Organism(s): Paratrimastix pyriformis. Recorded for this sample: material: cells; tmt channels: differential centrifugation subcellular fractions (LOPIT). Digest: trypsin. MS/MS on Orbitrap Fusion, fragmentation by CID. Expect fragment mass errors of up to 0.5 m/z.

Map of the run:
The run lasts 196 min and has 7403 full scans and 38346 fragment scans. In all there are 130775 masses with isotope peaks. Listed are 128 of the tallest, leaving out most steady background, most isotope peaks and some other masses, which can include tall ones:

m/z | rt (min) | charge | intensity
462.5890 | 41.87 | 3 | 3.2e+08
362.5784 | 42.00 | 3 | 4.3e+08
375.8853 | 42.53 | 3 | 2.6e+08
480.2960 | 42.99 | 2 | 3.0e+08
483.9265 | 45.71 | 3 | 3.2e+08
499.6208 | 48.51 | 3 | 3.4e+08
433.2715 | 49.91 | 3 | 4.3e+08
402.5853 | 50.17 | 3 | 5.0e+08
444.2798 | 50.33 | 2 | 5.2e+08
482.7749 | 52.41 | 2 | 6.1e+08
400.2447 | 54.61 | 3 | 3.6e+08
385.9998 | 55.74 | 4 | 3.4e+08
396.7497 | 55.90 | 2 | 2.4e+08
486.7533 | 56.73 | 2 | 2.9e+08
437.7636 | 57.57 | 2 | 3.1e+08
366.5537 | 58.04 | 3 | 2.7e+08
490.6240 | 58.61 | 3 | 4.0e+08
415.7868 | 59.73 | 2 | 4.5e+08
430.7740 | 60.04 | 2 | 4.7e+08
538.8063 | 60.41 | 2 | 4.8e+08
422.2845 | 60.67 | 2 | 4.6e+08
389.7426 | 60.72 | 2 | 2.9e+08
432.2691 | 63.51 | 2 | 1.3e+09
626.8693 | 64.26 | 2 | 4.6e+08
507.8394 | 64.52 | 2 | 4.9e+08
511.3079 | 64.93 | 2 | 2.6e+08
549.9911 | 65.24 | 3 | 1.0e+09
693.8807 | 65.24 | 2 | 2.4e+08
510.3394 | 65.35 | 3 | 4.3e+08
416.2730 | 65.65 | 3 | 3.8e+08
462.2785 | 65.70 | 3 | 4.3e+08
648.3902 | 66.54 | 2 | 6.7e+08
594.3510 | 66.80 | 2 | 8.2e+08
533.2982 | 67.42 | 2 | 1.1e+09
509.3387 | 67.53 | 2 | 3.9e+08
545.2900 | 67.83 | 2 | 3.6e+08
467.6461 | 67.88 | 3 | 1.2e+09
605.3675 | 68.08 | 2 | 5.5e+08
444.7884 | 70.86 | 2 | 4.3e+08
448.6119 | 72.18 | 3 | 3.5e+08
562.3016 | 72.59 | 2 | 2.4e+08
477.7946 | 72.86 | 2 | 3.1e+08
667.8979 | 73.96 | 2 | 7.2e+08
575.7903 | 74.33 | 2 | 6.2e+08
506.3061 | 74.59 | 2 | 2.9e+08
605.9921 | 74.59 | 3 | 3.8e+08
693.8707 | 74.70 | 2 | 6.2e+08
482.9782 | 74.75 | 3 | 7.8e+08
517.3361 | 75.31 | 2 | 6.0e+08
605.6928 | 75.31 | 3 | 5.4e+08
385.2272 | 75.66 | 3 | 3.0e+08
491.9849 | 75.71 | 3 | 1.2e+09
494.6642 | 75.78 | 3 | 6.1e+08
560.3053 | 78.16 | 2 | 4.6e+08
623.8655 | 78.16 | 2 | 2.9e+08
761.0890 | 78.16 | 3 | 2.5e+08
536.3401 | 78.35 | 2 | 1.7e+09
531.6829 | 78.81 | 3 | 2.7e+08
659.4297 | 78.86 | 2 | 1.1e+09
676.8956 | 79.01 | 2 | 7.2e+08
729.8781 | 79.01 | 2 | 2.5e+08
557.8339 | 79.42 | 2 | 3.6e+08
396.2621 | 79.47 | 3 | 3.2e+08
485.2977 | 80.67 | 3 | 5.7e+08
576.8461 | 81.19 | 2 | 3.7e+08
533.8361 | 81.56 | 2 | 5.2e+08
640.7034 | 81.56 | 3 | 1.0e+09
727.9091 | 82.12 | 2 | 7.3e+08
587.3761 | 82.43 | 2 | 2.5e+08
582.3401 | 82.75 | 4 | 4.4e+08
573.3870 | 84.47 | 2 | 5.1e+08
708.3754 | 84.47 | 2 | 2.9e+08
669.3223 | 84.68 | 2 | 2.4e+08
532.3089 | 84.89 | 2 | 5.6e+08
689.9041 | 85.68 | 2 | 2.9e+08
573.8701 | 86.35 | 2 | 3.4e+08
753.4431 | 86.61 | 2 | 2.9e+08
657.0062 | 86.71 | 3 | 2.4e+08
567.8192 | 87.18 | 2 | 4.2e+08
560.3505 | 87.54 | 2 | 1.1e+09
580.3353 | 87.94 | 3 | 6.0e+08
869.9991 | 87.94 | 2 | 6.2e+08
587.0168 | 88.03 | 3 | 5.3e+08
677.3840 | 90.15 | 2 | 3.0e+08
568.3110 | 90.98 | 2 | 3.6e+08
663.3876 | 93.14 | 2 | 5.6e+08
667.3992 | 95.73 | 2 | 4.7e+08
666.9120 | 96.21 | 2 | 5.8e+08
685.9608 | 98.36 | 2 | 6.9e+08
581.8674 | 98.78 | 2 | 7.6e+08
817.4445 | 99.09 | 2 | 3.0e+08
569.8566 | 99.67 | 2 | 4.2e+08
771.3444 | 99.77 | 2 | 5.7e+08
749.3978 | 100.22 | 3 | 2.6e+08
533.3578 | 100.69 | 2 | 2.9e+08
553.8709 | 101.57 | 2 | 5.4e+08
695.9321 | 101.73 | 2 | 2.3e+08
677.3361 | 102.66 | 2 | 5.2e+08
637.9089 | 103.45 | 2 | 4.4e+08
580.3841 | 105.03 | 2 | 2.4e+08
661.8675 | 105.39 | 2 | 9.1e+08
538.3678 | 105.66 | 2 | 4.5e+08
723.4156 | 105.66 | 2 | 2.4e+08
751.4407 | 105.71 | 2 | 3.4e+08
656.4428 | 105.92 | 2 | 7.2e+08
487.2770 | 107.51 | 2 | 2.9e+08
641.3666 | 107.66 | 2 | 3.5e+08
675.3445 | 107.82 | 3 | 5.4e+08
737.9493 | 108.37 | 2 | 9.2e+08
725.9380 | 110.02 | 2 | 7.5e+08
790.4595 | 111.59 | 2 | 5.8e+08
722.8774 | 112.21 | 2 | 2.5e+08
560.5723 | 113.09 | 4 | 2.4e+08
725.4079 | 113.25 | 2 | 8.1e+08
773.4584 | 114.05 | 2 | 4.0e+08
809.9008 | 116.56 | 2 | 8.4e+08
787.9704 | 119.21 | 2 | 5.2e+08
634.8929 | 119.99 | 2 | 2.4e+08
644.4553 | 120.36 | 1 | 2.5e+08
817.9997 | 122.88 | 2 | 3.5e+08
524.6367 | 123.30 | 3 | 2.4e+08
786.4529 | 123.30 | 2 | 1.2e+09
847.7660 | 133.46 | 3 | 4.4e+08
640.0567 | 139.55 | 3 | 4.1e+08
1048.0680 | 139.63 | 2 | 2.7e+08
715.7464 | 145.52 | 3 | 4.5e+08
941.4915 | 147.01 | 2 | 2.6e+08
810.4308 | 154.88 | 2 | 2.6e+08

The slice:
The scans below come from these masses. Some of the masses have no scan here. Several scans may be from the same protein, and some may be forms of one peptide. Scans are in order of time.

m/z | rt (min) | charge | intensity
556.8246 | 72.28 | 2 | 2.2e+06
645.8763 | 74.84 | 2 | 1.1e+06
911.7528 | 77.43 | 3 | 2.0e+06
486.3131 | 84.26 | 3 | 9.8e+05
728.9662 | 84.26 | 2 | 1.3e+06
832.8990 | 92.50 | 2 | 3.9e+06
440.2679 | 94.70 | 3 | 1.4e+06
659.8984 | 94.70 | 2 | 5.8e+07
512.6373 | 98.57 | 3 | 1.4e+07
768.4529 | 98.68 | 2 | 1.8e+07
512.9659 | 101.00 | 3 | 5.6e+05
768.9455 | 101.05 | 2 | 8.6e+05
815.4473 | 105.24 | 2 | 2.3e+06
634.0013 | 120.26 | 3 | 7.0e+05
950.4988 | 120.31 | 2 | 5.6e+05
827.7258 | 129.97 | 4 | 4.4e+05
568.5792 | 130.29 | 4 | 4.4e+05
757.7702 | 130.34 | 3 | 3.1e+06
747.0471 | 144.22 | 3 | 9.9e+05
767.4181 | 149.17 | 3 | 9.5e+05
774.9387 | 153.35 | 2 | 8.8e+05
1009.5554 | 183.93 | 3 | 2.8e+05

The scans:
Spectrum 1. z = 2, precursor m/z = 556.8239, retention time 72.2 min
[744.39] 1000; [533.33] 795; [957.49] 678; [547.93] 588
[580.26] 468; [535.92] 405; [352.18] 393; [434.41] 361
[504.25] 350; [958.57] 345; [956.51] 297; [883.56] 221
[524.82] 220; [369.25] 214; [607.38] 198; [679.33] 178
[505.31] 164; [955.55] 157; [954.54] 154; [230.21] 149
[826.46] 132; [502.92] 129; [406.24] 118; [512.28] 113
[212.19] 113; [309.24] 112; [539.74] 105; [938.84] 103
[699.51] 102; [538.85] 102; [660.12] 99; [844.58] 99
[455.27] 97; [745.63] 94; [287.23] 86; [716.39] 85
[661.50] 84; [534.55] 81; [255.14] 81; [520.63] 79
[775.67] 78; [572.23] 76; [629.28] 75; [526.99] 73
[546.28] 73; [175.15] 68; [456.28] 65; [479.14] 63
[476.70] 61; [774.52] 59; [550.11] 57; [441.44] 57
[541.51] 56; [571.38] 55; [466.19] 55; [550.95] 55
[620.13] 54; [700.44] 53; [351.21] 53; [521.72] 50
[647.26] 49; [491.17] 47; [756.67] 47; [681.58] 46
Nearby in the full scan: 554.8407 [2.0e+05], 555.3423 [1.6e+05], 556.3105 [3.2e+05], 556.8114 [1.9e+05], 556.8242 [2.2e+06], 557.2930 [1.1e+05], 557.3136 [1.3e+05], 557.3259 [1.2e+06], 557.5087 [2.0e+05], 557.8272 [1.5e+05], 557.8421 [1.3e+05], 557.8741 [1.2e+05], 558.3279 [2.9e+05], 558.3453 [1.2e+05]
Matched peaks: 175.15: y(1) | 369.25: y(3) | 580.26: y(5) | 679.33: y(6) | 826.46: y(7) | 287.23: b(1) | 434.41: b(2) | 533.33: b(3) | 744.39: b(5) | 255.14: y(2)-NH3 | 351.21: y(3)-H2O | 352.18: y(3)-NH3 | 466.19: y(4)-NH3 | 406.24: a(2) | 716.39: a(5) | 547.93: precursor-H2O^2
Peptide call: [+229.1629]-GFVPNPPR, 99%

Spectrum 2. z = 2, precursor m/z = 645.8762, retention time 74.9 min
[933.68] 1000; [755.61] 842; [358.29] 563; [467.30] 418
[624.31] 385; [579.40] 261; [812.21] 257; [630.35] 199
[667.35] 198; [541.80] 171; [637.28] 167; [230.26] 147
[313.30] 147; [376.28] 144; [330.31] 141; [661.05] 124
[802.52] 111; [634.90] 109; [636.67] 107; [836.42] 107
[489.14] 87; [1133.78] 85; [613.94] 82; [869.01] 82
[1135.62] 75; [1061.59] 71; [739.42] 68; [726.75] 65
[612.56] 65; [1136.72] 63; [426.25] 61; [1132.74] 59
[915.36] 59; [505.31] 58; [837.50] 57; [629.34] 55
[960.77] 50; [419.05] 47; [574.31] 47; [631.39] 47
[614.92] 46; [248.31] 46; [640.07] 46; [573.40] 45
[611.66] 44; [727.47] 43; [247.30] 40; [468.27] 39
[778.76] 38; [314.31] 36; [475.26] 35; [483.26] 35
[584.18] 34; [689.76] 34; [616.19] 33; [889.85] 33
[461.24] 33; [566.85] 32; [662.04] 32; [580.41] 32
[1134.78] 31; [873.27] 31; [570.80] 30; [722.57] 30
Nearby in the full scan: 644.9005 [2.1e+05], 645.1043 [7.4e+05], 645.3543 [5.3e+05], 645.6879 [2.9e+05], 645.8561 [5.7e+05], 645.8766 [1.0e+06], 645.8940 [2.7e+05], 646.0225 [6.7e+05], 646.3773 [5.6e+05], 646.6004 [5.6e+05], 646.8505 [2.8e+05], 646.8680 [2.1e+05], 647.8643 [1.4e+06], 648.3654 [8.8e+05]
Matched peaks: 376.28: y(1) | 624.31: y(3) | 739.42: y(4) | 836.42: y(5) | 933.68: y(6) | 467.30: y(6)^2 | 358.29: b(1) | 667.35: b(4) | 330.31: a(1) | 636.67: precursor-H2O^2 | 837.50: y(5) isotope
Peptide call: [+229.1629]-QPPDFTK[+229.1629], 70%

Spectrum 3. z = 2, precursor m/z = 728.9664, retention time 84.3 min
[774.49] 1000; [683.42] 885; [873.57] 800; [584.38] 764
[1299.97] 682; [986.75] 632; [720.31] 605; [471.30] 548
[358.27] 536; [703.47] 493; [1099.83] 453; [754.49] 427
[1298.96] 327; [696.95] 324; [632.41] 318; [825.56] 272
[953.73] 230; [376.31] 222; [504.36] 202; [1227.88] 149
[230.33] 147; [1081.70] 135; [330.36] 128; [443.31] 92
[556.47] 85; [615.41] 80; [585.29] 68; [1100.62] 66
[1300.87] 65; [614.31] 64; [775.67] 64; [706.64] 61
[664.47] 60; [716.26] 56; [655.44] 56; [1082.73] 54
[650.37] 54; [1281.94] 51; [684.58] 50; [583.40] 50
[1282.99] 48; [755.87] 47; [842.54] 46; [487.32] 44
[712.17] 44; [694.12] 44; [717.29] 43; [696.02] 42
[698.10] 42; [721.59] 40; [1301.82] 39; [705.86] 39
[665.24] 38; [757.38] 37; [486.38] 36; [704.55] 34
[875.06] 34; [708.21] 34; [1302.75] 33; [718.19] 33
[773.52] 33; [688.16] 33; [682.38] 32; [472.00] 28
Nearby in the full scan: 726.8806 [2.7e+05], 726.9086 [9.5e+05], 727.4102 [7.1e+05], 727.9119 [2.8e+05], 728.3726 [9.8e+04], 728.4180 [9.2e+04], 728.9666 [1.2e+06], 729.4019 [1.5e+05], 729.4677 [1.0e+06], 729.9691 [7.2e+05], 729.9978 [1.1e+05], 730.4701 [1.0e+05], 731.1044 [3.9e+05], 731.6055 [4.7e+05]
Matched peaks: 376.31: y(1) | 504.36: y(2) | 632.41: y(3) | 703.47: y(4) | 774.49: y(5) | 873.57: y(6) | 986.75: y(7) | 1099.83: y(8) | 358.27: b(1) | 471.30: b(2) | 584.38: b(3) | 683.42: b(4) | 754.49: b(5) | 825.56: b(6) | 953.73: b(7) | 1081.70: b(8) | 486.38: y(2)-H2O | 487.32: y(2)-NH3 | 615.41: y(3)-NH3 | 757.38: y(5)-NH3 | 330.36: a(1) | 443.31: a(2) | 556.47: a(3) | 720.31: precursor-H2O^2 | 585.29: b(3) isotope | 684.58: b(4) isotope | 704.55: y(4) isotope | 775.67: y(5) isotope
Peptide call: [+229.1629]-QLLVAAQQK[+229.1629], 99%

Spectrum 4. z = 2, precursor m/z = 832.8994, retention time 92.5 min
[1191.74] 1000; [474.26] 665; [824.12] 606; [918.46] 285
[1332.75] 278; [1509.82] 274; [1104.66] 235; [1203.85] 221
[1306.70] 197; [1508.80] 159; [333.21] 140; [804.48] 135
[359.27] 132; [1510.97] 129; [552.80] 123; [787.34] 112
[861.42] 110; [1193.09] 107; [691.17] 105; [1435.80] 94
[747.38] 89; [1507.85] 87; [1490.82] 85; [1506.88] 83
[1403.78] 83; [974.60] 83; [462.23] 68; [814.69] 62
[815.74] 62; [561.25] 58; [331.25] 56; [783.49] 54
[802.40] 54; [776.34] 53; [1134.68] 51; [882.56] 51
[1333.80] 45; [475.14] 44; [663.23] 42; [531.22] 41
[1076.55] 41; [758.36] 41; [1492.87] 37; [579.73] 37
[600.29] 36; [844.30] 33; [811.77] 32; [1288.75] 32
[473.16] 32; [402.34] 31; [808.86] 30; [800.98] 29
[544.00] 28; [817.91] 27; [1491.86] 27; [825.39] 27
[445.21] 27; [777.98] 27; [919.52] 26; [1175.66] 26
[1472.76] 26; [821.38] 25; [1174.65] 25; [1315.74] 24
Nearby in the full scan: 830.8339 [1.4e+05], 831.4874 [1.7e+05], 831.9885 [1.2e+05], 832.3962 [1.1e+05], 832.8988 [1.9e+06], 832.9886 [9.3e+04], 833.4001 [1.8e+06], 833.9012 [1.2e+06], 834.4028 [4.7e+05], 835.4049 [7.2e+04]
Matched peaks: 333.21: y(3) | 462.23: y(4) | 561.25: y(5) | 747.38: y(6) | 861.42: y(7) | 974.60: y(8) | 1134.68: y(9) | 1191.74: y(10) | 1306.70: y(11) | 359.27: b(1) | 474.26: b(2) | 531.22: b(3) | 691.17: b(4) | 804.48: b(5) | 918.46: b(6) | 1104.66: b(7) | 1203.85: b(8) | 1332.75: b(9) | 1403.78: b(10) | 1490.82: b(11) | 445.21: y(4)-NH3 | 1174.65: y(10)-NH3 | 1288.75: y(11)-H2O | 1315.74: b(9)-NH3 | 1472.76: b(11)-H2O | 331.25: a(1) | 776.34: a(5) | 1076.55: a(7) | 1175.66: a(8) | 824.12: precursor-H2O^2 | 475.14: b(2) isotope | 919.52: b(6) isotope | 1333.80: b(9) isotope | 1491.86: b(11) isotope
Peptide call: [+229.1629]-EDGC[+57.0215]LNWVEASR, 99%

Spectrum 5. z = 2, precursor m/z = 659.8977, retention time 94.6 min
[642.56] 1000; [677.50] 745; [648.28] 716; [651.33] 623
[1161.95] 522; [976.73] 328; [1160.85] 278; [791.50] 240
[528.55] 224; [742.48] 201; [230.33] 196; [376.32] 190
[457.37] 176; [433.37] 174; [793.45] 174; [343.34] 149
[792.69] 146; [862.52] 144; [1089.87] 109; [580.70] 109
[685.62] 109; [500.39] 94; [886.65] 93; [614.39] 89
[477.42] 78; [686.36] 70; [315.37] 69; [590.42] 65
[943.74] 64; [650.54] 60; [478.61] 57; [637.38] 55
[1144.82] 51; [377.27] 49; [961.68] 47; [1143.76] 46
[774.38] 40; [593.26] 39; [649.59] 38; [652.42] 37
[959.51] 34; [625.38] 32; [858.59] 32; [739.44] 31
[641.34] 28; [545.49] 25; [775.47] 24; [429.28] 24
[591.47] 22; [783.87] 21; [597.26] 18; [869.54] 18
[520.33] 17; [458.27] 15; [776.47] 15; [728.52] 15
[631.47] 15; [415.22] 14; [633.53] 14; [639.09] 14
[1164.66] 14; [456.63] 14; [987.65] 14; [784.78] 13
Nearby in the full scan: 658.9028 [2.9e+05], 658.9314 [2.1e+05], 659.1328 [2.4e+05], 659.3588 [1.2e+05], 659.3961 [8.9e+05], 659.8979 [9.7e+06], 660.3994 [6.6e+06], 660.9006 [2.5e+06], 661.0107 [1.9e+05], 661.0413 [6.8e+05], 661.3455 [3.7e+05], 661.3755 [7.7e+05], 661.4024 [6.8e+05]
Matched peaks: 376.32: y(1) | 433.37: y(2) | 677.50: y(4) | 791.50: y(5) | 862.52: y(6) | 976.73: y(7) | 343.34: b(1) | 457.37: b(2) | 528.55: b(3) | 642.56: b(4) | 739.44: b(5) | 886.65: b(6) | 943.74: b(7) | 959.51: y(7)-NH3 | 625.38: b(4)-NH3 | 869.54: b(6)-NH3 | 315.37: a(1) | 429.28: a(2) | 500.39: a(3) | 858.59: a(6) | 651.33: precursor-H2O^2 | 377.27: y(1) isotope | 458.27: b(2) isotope | 792.69: y(5) isotope
Peptide call: [+229.1629]-LNANPFGK[+229.1629], 99%

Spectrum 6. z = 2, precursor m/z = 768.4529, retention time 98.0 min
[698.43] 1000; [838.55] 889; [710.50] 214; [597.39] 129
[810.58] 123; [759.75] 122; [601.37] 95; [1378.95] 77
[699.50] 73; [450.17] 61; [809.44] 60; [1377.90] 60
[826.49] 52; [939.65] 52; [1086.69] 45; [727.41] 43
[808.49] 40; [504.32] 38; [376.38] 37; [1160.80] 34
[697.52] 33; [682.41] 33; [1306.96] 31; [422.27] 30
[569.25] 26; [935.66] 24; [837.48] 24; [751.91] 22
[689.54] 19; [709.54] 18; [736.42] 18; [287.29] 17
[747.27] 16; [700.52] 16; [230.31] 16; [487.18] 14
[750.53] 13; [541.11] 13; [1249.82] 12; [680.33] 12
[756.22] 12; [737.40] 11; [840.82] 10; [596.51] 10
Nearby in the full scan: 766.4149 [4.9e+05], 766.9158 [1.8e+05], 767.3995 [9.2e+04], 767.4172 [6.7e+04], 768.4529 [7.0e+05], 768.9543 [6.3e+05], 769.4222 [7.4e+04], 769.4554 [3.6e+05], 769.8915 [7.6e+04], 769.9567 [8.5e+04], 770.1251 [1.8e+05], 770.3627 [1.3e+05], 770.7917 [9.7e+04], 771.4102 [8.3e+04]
Matched peaks: 376.38: y(1) | 504.32: y(2) | 601.37: y(3) | 698.43: y(4) | 826.49: y(5) | 939.65: y(6) | 1086.69: y(7) | 287.29: b(1) | 450.17: b(2) | 597.39: b(3) | 710.50: b(4) | 838.55: b(5) | 935.66: b(6) | 1160.80: b(8) | 808.49: y(5)-H2O | 809.44: y(5)-NH3 | 422.27: a(2) | 569.25: a(3) | 682.41: a(4) | 810.58: a(5) | 759.75: precursor-H2O^2 | 699.50: y(4) isotope
Peptide call: [+229.1629]-GYFLQPPQK[+229.1629], 99%

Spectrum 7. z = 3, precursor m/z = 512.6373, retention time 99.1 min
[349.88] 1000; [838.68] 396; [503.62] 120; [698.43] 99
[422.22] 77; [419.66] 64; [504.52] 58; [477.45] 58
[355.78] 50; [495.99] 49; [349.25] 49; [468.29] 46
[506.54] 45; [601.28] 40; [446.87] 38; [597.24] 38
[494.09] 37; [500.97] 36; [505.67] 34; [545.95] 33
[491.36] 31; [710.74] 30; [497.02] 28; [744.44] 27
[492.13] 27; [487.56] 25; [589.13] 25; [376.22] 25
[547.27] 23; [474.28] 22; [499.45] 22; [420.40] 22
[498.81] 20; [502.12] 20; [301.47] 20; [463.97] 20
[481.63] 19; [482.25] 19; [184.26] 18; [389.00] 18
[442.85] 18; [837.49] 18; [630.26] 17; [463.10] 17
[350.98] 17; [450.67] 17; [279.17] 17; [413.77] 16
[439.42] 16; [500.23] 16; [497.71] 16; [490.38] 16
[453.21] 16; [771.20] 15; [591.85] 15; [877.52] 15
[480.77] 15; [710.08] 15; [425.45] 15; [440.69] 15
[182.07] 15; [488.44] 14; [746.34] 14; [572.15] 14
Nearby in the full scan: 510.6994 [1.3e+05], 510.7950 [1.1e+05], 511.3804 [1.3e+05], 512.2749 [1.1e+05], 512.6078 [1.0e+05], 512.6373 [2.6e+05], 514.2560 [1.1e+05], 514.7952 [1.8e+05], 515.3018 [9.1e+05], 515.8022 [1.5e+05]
The same neutral mass as scan 6, at another charge. Shared peaks include scan 6's b(5), y(1) and y(4).
Matched peaks: 376.22: y(1) | 698.43: y(4) | 349.88: y(4)^2 | 355.78: b(4)^2 | 838.68: b(5) | 468.29: b(6)^2
Peptide call: [+229.1629]-GYFLQPPQK[+229.1629], 99%

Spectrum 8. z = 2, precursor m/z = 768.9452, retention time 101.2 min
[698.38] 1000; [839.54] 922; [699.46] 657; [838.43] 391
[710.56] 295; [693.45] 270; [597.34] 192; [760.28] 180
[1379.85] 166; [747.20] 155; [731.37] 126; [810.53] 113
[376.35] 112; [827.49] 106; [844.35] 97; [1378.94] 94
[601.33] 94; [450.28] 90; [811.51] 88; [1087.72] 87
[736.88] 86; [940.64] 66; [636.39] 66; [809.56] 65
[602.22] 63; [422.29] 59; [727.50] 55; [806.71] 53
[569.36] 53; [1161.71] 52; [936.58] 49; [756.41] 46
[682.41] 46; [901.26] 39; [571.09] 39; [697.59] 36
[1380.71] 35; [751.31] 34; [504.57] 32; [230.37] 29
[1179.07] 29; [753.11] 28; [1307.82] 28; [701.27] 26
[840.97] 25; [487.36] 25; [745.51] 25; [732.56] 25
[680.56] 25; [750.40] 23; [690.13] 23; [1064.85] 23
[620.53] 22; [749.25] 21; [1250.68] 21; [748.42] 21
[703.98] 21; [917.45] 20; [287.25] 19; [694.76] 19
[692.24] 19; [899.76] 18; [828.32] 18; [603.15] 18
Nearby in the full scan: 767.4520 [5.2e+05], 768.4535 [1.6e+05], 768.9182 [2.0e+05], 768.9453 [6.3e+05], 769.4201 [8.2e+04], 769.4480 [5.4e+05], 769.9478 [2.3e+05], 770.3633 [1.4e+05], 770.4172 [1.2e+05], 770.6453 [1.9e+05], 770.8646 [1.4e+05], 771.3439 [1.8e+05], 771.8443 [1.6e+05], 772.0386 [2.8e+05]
Compared with scan 6, the neutral mass is about 0.98 Da heavier. Shared peaks include that scan's b(1), b(2), b(3), b(4), y(1), y(3) and y(4).
Matched peaks: 376.35: y(1) | 601.33: y(3) | 698.38: y(4) | 827.49: y(5) | 940.64: y(6) | 1087.72: y(7) | 1250.68: y(8) | 287.25: b(1) | 450.28: b(2) | 597.34: b(3) | 710.56: b(4) | 839.54: b(5) | 936.58: b(6) | 1161.71: b(8) | 487.36: y(2)-NH3 | 680.56: y(4)-H2O | 809.56: y(5)-H2O | 810.53: y(5)-NH3 | 693.45: b(4)-NH3 | 422.29: a(2) | 569.36: a(3) | 682.41: a(4) | 760.28: precursor-H2O^2 | 828.32: y(5) isotope
Peptide call: [+229.1629]-GYFLQ[+0.9840]PPQK[+229.1629], 85%; [+229.1629]-GYFLQPPQ[+0.9840]K[+229.1629], 5%

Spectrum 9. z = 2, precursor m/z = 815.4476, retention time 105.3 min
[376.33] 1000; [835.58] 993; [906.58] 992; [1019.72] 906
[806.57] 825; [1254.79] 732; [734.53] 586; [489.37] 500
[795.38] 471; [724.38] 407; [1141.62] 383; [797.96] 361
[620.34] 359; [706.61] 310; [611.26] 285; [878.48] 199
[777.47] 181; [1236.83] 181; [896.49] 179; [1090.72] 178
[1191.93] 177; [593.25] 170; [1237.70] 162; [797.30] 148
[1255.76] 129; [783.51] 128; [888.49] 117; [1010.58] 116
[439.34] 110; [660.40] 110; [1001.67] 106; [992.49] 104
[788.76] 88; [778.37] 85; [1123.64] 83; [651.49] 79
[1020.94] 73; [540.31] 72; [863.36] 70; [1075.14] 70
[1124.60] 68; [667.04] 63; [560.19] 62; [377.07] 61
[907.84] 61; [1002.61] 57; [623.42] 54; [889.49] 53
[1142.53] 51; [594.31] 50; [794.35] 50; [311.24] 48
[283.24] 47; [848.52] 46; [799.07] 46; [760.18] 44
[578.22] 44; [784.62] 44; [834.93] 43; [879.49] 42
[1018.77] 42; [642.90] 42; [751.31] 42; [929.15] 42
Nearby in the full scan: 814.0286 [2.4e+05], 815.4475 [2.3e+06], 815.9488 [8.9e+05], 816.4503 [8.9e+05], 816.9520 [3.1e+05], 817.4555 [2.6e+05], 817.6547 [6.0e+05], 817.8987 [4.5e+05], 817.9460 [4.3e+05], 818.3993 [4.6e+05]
Matched peaks: 376.33: y(1) | 489.37: y(2) | 620.34: y(3) | 734.53: y(4) | 835.58: y(5) | 906.58: y(6) | 1019.72: y(7) | 1090.72: y(8) | 1191.93: y(9) | 660.40: y(10)^2 | 311.24: b(2) | 439.34: b(3) | 540.31: b(4) | 611.26: b(5) | 724.38: b(6) | 795.38: b(7) | 896.49: b(8) | 1010.58: b(9) | 1141.62: b(10) | 1254.79: b(11) | 888.49: y(6)-H2O | 1001.67: y(7)-H2O | 593.25: b(5)-H2O | 777.47: b(7)-H2O | 878.48: b(8)-H2O | 992.49: b(9)-H2O | 1123.64: b(10)-H2O | 283.24: a(2) | 806.57: precursor-H2O^2 | 778.37: b(7)-H2O isotope | 1142.53: b(10) isotope | 1255.76: b(11) isotope
Peptide call: YFQTALATNMIK[+229.1629], 99%

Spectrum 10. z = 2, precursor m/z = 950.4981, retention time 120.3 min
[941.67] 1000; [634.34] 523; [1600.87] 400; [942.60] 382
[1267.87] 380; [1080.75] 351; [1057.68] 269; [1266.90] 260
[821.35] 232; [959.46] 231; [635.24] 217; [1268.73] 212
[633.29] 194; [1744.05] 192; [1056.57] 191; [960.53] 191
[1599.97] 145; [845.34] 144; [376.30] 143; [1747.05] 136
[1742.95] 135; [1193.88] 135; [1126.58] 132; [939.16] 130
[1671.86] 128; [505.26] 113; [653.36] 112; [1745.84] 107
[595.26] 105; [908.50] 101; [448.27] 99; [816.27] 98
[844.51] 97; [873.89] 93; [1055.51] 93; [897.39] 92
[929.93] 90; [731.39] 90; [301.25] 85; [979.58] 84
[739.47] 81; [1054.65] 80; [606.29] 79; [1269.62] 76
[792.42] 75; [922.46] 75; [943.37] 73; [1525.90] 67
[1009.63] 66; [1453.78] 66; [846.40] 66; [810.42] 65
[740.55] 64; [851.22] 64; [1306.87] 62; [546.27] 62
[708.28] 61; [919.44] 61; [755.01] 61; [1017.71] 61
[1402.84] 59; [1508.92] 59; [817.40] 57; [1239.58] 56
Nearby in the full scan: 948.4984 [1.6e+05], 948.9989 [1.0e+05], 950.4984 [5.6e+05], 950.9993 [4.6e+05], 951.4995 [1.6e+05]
Matched peaks: 376.30: y(1) | 739.47: y(4) | 810.42: y(5) | 1056.57: y(7) | 1266.90: y(9) | 448.27: b(2) | 505.26: b(3) | 634.34: b(4) | 731.39: b(5) | 844.51: b(6) | 959.46: b(7) | 606.29: a(4) | 635.24: b(4) isotope
Peptide call: [+229.1629]-SMGEPIN[+0.9840]MASLYK[+229.1629], 98%

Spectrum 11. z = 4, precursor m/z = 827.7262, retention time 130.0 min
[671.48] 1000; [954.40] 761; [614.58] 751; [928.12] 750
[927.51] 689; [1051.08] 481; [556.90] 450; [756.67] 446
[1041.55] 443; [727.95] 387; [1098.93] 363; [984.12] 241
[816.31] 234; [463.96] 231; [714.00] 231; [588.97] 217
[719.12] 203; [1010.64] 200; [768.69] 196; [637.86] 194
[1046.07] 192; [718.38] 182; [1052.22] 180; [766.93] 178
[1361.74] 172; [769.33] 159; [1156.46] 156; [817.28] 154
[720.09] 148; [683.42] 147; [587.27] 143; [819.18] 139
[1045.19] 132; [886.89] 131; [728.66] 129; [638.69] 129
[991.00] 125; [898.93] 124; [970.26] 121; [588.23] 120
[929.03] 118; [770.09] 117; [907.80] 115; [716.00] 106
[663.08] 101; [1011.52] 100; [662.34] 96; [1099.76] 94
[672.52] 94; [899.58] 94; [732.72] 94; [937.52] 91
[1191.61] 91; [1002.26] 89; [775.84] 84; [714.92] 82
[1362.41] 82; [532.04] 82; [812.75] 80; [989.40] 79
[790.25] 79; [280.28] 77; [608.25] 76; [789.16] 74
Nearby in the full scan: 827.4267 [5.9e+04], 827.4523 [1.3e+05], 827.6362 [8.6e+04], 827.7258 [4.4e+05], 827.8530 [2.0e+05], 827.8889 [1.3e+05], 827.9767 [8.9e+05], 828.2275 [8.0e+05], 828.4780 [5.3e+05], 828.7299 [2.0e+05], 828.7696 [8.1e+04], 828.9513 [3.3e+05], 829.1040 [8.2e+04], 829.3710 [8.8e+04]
Matched peaks: 1010.64: y(9) | 718.38: y(13)^2 | 898.93: y(16)^2 | 927.51: y(17)^2 | 984.12: y(18)^2 | 1041.55: y(19)^2 | 1098.93: y(20)^2 | 1156.46: y(21)^2 | 1191.61: y(22)^2 | 587.27: b(1) | 463.96: b(4)^2 | 556.90: b(6)^2 | 614.58: b(7)^2 | 671.48: b(8)^2 | 727.95: b(9)^2 | 756.67: b(10)^2 | 937.52: b(13)^2 | 766.93: b(17)^3 | 1011.52: y(9) isotope
Peptide call: [+229.1629]-K[+229.1629]PLEADDNIGFLTPATRPAAIQELLR, 99%

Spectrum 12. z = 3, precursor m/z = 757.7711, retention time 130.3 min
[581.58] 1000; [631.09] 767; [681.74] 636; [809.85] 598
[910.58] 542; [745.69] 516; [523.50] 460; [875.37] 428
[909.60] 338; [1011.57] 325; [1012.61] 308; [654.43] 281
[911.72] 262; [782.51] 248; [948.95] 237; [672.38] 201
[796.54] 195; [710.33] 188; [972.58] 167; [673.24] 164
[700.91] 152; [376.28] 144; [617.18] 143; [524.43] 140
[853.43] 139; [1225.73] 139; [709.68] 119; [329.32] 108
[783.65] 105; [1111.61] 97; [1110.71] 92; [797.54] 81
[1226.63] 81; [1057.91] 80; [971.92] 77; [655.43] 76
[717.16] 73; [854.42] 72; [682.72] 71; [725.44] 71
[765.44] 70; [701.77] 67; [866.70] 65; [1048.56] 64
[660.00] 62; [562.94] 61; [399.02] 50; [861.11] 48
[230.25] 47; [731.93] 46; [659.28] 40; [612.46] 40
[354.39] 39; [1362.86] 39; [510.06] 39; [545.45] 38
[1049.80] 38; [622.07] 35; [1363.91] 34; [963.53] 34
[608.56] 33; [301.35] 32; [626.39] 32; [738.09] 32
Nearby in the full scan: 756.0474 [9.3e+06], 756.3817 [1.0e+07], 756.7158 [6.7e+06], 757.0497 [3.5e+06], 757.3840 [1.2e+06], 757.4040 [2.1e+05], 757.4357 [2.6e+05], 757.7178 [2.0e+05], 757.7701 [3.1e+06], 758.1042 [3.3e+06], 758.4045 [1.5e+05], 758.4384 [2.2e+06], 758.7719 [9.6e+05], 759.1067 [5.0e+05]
Matched peaks: 376.28: y(1) | 523.50: y(2) | 654.43: y(3) | 782.51: y(4) | 853.43: y(5) | 910.58: y(6) | 1011.57: y(7) | 1110.71: y(8) | 1225.73: y(9) | 1362.86: y(10) | 971.92: y(16)^2 | 329.32: b(1) | 626.39: b(4) | 725.44: b(5) | 796.54: b(6) | 909.60: b(7) | 581.58: b(9)^2 | 631.09: b(10)^2 | 710.33: b(12)^2 | 745.69: b(13)^2 | 809.85: b(14)^2 | 875.37: b(15)^2 | 948.95: b(16)^2 | 622.07: b(10)-H2O^2 | 672.38: b(11)-H2O^2 | 700.91: b(12)-H2O^2 | 301.35: a(1) | 681.74: b(11)^2 or y(10)^2 | 524.43: y(2) isotope | 655.43: y(3) isotope | 783.65: y(4) isotope | 797.54: b(6) isotope | 854.42: y(5) isotope | 911.72: y(6) isotope | 1226.63: y(9) isotope | 1363.91: y(10) isotope
Peptide call: [+229.1629]-VPLSVAIHDVTGAQMFK[+229.1629], 99%

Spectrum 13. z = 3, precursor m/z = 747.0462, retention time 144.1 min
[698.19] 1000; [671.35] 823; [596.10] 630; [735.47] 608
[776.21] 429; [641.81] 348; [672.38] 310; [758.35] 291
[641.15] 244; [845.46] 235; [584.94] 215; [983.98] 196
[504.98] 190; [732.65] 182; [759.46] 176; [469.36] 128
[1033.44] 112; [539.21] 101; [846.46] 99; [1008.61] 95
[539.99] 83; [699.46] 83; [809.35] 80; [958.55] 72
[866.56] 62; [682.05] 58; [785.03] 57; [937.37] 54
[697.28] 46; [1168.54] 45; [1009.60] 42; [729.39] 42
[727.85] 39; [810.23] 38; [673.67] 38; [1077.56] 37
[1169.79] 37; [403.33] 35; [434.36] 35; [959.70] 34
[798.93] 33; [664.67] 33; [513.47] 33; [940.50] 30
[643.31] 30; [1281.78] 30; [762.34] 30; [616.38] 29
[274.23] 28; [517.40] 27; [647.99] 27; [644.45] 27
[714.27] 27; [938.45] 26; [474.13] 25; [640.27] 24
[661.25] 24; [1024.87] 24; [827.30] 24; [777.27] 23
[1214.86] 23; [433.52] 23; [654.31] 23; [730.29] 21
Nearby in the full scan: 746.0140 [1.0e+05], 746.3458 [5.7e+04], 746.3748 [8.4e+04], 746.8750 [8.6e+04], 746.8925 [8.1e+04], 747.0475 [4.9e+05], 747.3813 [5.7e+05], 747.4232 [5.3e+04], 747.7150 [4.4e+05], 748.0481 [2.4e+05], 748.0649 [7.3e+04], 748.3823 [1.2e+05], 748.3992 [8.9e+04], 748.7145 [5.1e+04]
Matched peaks: 274.23: y(2) | 403.33: y(3) | 517.40: y(4) | 671.35: y(6) | 758.35: y(7) | 845.46: y(8) | 958.55: y(9) | 616.38: y(11)^2 | 735.47: b(5) | 469.36: b(7)^2 | 1008.61: b(8) | 504.98: b(8)^2 | 1168.54: b(9) | 584.94: b(9)^2 | 1281.78: b(10) | 641.81: b(10)^2 | 698.19: b(11)^2 | 785.03: b(13)^2 | 1033.44: b(18)^2 | 732.65: b(12)-H2O^2 | 776.21: b(13)-H2O^2 | 672.38: y(6) isotope | 759.46: y(7) isotope | 846.46: y(8) isotope | 959.70: y(9) isotope | 1009.60: b(8) isotope
Peptide call: [+229.1629]-MFAGVMAAC[+57.0215]LLSSPGNEVR, 99%

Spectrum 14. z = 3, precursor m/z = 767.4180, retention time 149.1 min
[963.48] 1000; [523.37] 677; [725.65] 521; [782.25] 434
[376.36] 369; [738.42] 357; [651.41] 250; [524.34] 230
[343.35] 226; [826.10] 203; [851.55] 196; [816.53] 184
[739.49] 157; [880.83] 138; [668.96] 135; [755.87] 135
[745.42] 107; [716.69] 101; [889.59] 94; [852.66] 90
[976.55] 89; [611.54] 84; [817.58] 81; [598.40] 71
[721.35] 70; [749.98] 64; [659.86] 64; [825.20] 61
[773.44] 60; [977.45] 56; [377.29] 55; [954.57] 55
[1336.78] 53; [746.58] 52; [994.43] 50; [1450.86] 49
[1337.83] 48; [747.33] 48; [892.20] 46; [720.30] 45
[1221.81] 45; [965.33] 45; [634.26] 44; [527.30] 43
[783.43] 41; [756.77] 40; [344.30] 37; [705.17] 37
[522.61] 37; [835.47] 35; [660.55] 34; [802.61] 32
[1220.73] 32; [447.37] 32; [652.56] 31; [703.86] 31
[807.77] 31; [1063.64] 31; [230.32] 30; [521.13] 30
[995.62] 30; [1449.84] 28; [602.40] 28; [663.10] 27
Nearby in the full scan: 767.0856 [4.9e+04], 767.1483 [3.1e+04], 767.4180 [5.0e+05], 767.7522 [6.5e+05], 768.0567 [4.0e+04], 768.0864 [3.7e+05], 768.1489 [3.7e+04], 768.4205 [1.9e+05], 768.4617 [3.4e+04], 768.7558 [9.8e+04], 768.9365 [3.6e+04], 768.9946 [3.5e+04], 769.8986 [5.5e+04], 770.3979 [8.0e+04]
Matched peaks: 376.36: y(1) | 523.37: y(2) | 651.41: y(3) | 738.42: y(4) | 851.55: y(5) | 663.10: y(10)^2 | 343.35: b(1) | 527.30: b(3) | 598.40: b(4) | 745.42: b(5) | 816.53: b(6) | 976.55: b(7) | 1063.64: b(8) | 611.54: b(10)^2 | 1336.78: b(11) | 668.96: b(11)^2 | 1449.84: b(12) | 725.65: b(12)^2 | 782.25: b(13)^2 | 889.59: b(15)^2 | 963.48: b(16)^2 | 1220.73: y(9)-NH3 | 602.40: b(10)-H2O^2 | 659.86: b(11)-H2O^2 | 377.29: y(1) isotope | 524.34: y(2) isotope | 652.56: y(3) isotope | 739.49: y(4) isotope | 746.58: b(5) isotope | 817.58: b(6) isotope | 852.66: y(5) isotope | 977.45: b(7) isotope | 1337.83: b(11) isotope
Peptide call: [+229.1629]-IPSAFAC[+57.0215]SGTDILSQFK[+229.1629], 99%

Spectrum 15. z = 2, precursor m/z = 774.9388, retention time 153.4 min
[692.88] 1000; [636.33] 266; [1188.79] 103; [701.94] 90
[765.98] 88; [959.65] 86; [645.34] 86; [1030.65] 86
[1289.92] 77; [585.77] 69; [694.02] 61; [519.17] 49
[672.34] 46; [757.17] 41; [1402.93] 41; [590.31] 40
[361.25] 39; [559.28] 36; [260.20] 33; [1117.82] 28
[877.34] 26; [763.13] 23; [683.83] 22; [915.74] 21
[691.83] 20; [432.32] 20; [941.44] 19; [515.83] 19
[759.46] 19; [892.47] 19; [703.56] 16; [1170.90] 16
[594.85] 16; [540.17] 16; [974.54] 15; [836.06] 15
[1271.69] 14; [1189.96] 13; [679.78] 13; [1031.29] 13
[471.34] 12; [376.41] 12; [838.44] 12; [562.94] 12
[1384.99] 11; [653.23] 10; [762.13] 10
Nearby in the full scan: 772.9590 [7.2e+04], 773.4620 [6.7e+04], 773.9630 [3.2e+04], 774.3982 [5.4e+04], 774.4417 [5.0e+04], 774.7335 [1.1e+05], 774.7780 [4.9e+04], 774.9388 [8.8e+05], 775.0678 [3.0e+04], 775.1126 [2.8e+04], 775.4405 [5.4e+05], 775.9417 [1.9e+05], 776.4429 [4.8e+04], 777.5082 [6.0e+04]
Matched peaks: 260.20: y(2) | 361.25: y(3) | 432.32: y(4) | 519.17: y(5) | 590.31: y(6) | 877.34: y(9) | 559.28: b(3) | 672.34: b(4) | 959.65: b(7) | 1030.65: b(8) | 1117.82: b(9) | 1188.79: b(10) | 1289.92: b(11) | 1402.93: b(12) | 765.98: precursor-H2O^2 | 1189.96: b(10) isotope
Peptide call: [+229.1629]-ESLISSIASATLQ, 99%

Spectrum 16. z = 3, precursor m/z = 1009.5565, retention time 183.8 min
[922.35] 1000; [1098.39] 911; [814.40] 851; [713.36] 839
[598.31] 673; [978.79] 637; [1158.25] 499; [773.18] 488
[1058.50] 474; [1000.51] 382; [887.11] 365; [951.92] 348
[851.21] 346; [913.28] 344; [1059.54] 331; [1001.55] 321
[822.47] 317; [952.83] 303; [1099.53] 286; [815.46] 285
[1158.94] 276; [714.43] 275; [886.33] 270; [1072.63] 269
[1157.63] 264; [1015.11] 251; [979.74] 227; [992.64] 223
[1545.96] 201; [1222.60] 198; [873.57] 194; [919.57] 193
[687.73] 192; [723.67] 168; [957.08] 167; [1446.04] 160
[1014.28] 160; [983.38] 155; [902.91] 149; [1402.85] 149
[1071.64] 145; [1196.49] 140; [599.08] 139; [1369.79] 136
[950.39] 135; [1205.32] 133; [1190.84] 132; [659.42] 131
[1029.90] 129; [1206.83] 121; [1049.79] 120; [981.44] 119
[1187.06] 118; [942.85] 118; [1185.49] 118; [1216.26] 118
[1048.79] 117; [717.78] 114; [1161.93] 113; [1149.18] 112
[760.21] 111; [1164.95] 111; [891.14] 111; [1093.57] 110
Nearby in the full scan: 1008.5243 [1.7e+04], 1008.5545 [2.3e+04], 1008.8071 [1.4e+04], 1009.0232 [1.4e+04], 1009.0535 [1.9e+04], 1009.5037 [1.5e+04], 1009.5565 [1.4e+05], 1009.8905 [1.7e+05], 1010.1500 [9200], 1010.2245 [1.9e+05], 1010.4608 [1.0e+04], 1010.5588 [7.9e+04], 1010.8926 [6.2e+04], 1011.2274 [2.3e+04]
Matched peaks: 598.31: y(5) | 713.36: y(6) | 814.40: y(7) | 1000.51: y(9) | 1071.64: y(10) | 659.42: b(5) | 873.57: b(7) | 1058.50: b(9) | 773.18: b(14)^2 | 822.47: b(15)^2 | 851.21: b(16)^2 | 922.35: b(18)^2 | 978.79: b(19)^2 | 1014.28: b(20)^2 | 1157.63: b(23)^2 | 1369.79: b(27)^2 | 913.28: y(8) or b(18)-H2O^2 | 714.43: y(6) isotope | 815.46: y(7) isotope | 1059.54: b(9) isotope
Peptide call: [+229.1629]-SIASATLQGC[+57.0215]VGAVVGAALASVTDPIVNR, 90%

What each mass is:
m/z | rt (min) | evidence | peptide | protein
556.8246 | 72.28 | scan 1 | [+229.1629]-GFVPNPPR | Nicotinic receptor-associated protein 1 (A0ABQ8ULT5)
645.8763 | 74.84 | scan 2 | [+229.1629]-QPPDFTK[+229.1629] (uncertain) | WH2 domain-containing protein (A0ABQ8UQZ8), if the peptide is right
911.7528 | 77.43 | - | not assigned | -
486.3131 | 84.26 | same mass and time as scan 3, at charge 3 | [+229.1629]-QLLVAAQQK[+229.1629] | Membrane carrier 4 (M4QWA2)
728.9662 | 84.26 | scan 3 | [+229.1629]-QLLVAAQQK[+229.1629] | Membrane carrier 4 (M4QWA2)
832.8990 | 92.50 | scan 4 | [+229.1629]-EDGC[+57.0215]LNWVEASR | Nicotinic receptor-associated protein 1 (A0ABQ8ULT5)
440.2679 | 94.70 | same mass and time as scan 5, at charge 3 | [+229.1629]-LNANPFGK[+229.1629] | Membrane carrier 4 (M4QWA2)
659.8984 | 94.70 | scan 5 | [+229.1629]-LNANPFGK[+229.1629] | Membrane carrier 4 (M4QWA2)
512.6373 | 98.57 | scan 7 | [+229.1629]-GYFLQPPQK[+229.1629] | Membrane carrier 4 (M4QWA2)
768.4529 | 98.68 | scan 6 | [+229.1629]-GYFLQPPQK[+229.1629] | Membrane carrier 4 (M4QWA2)
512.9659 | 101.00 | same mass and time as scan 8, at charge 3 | [+229.1629]-GYFLQ[+0.9840]PPQK[+229.1629] (site uncertain) | Membrane carrier 4 (M4QWA2)
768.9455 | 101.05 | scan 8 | [+229.1629]-GYFLQ[+0.9840]PPQK[+229.1629] (site uncertain) | Membrane carrier 4 (M4QWA2)
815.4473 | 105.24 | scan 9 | YFQTALATNMIK[+229.1629] | Membrane carrier 4 (M4QWA2)
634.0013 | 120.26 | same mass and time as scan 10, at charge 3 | [+229.1629]-SMGEPIN[+0.9840]MASLYK[+229.1629] | Membrane carrier 4 (M4QWA2)
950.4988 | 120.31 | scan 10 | [+229.1629]-SMGEPIN[+0.9840]MASLYK[+229.1629] | Membrane carrier 4 (M4QWA2)
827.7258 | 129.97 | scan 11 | [+229.1629]-K[+229.1629]PLEADDNIGFLTPATRPAAIQELLR | WH2 domain-containing protein (A0ABQ8UQZ8)
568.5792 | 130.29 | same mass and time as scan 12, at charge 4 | [+229.1629]-VPLSVAIHDVTGAQMFK[+229.1629] | Membrane carrier 4 (M4QWA2)
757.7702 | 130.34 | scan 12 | [+229.1629]-VPLSVAIHDVTGAQMFK[+229.1629] | Membrane carrier 4 (M4QWA2)
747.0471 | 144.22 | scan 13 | [+229.1629]-MFAGVMAAC[+57.0215]LLSSPGNEVR | Membrane carrier 4 (M4QWA2)
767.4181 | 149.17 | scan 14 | [+229.1629]-IPSAFAC[+57.0215]SGTDILSQFK[+229.1629] | WH2 domain-containing protein (A0ABQ8UQZ8)
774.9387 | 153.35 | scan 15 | [+229.1629]-ESLISSIASATLQ | Membrane carrier 4 (M4QWA2)
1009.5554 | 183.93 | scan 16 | [+229.1629]-SIASATLQGC[+57.0215]VGAVVGAALASVTDPIVNR | Membrane carrier 4 (M4QWA2)

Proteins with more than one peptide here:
- Scans 1 and 4: 2 peptides of Nicotinic receptor-associated protein 1 (PAPYR_5634, A0ABQ8ULT5). These scans cover residues 52-63 and 493-500 of its 568 residues.
- Scans 3, 5, 6, 7, 8, 9, 10, 12, 13, 15 and 16: 9 peptides of Membrane carrier 4 (PAPYR_9238, M4QWA2). These scans cover residues 21-54, 60-88, 132-144, 174-209 and 253-261 of its 268 residues.
- Scans 11 and 14: 2 peptides of WH2 domain-containing protein (PAPYR_2160, A0ABQ8UQZ8). These scans cover residues 7-23 and 115-140 of its 318 residues. Scan 2 may belong here too.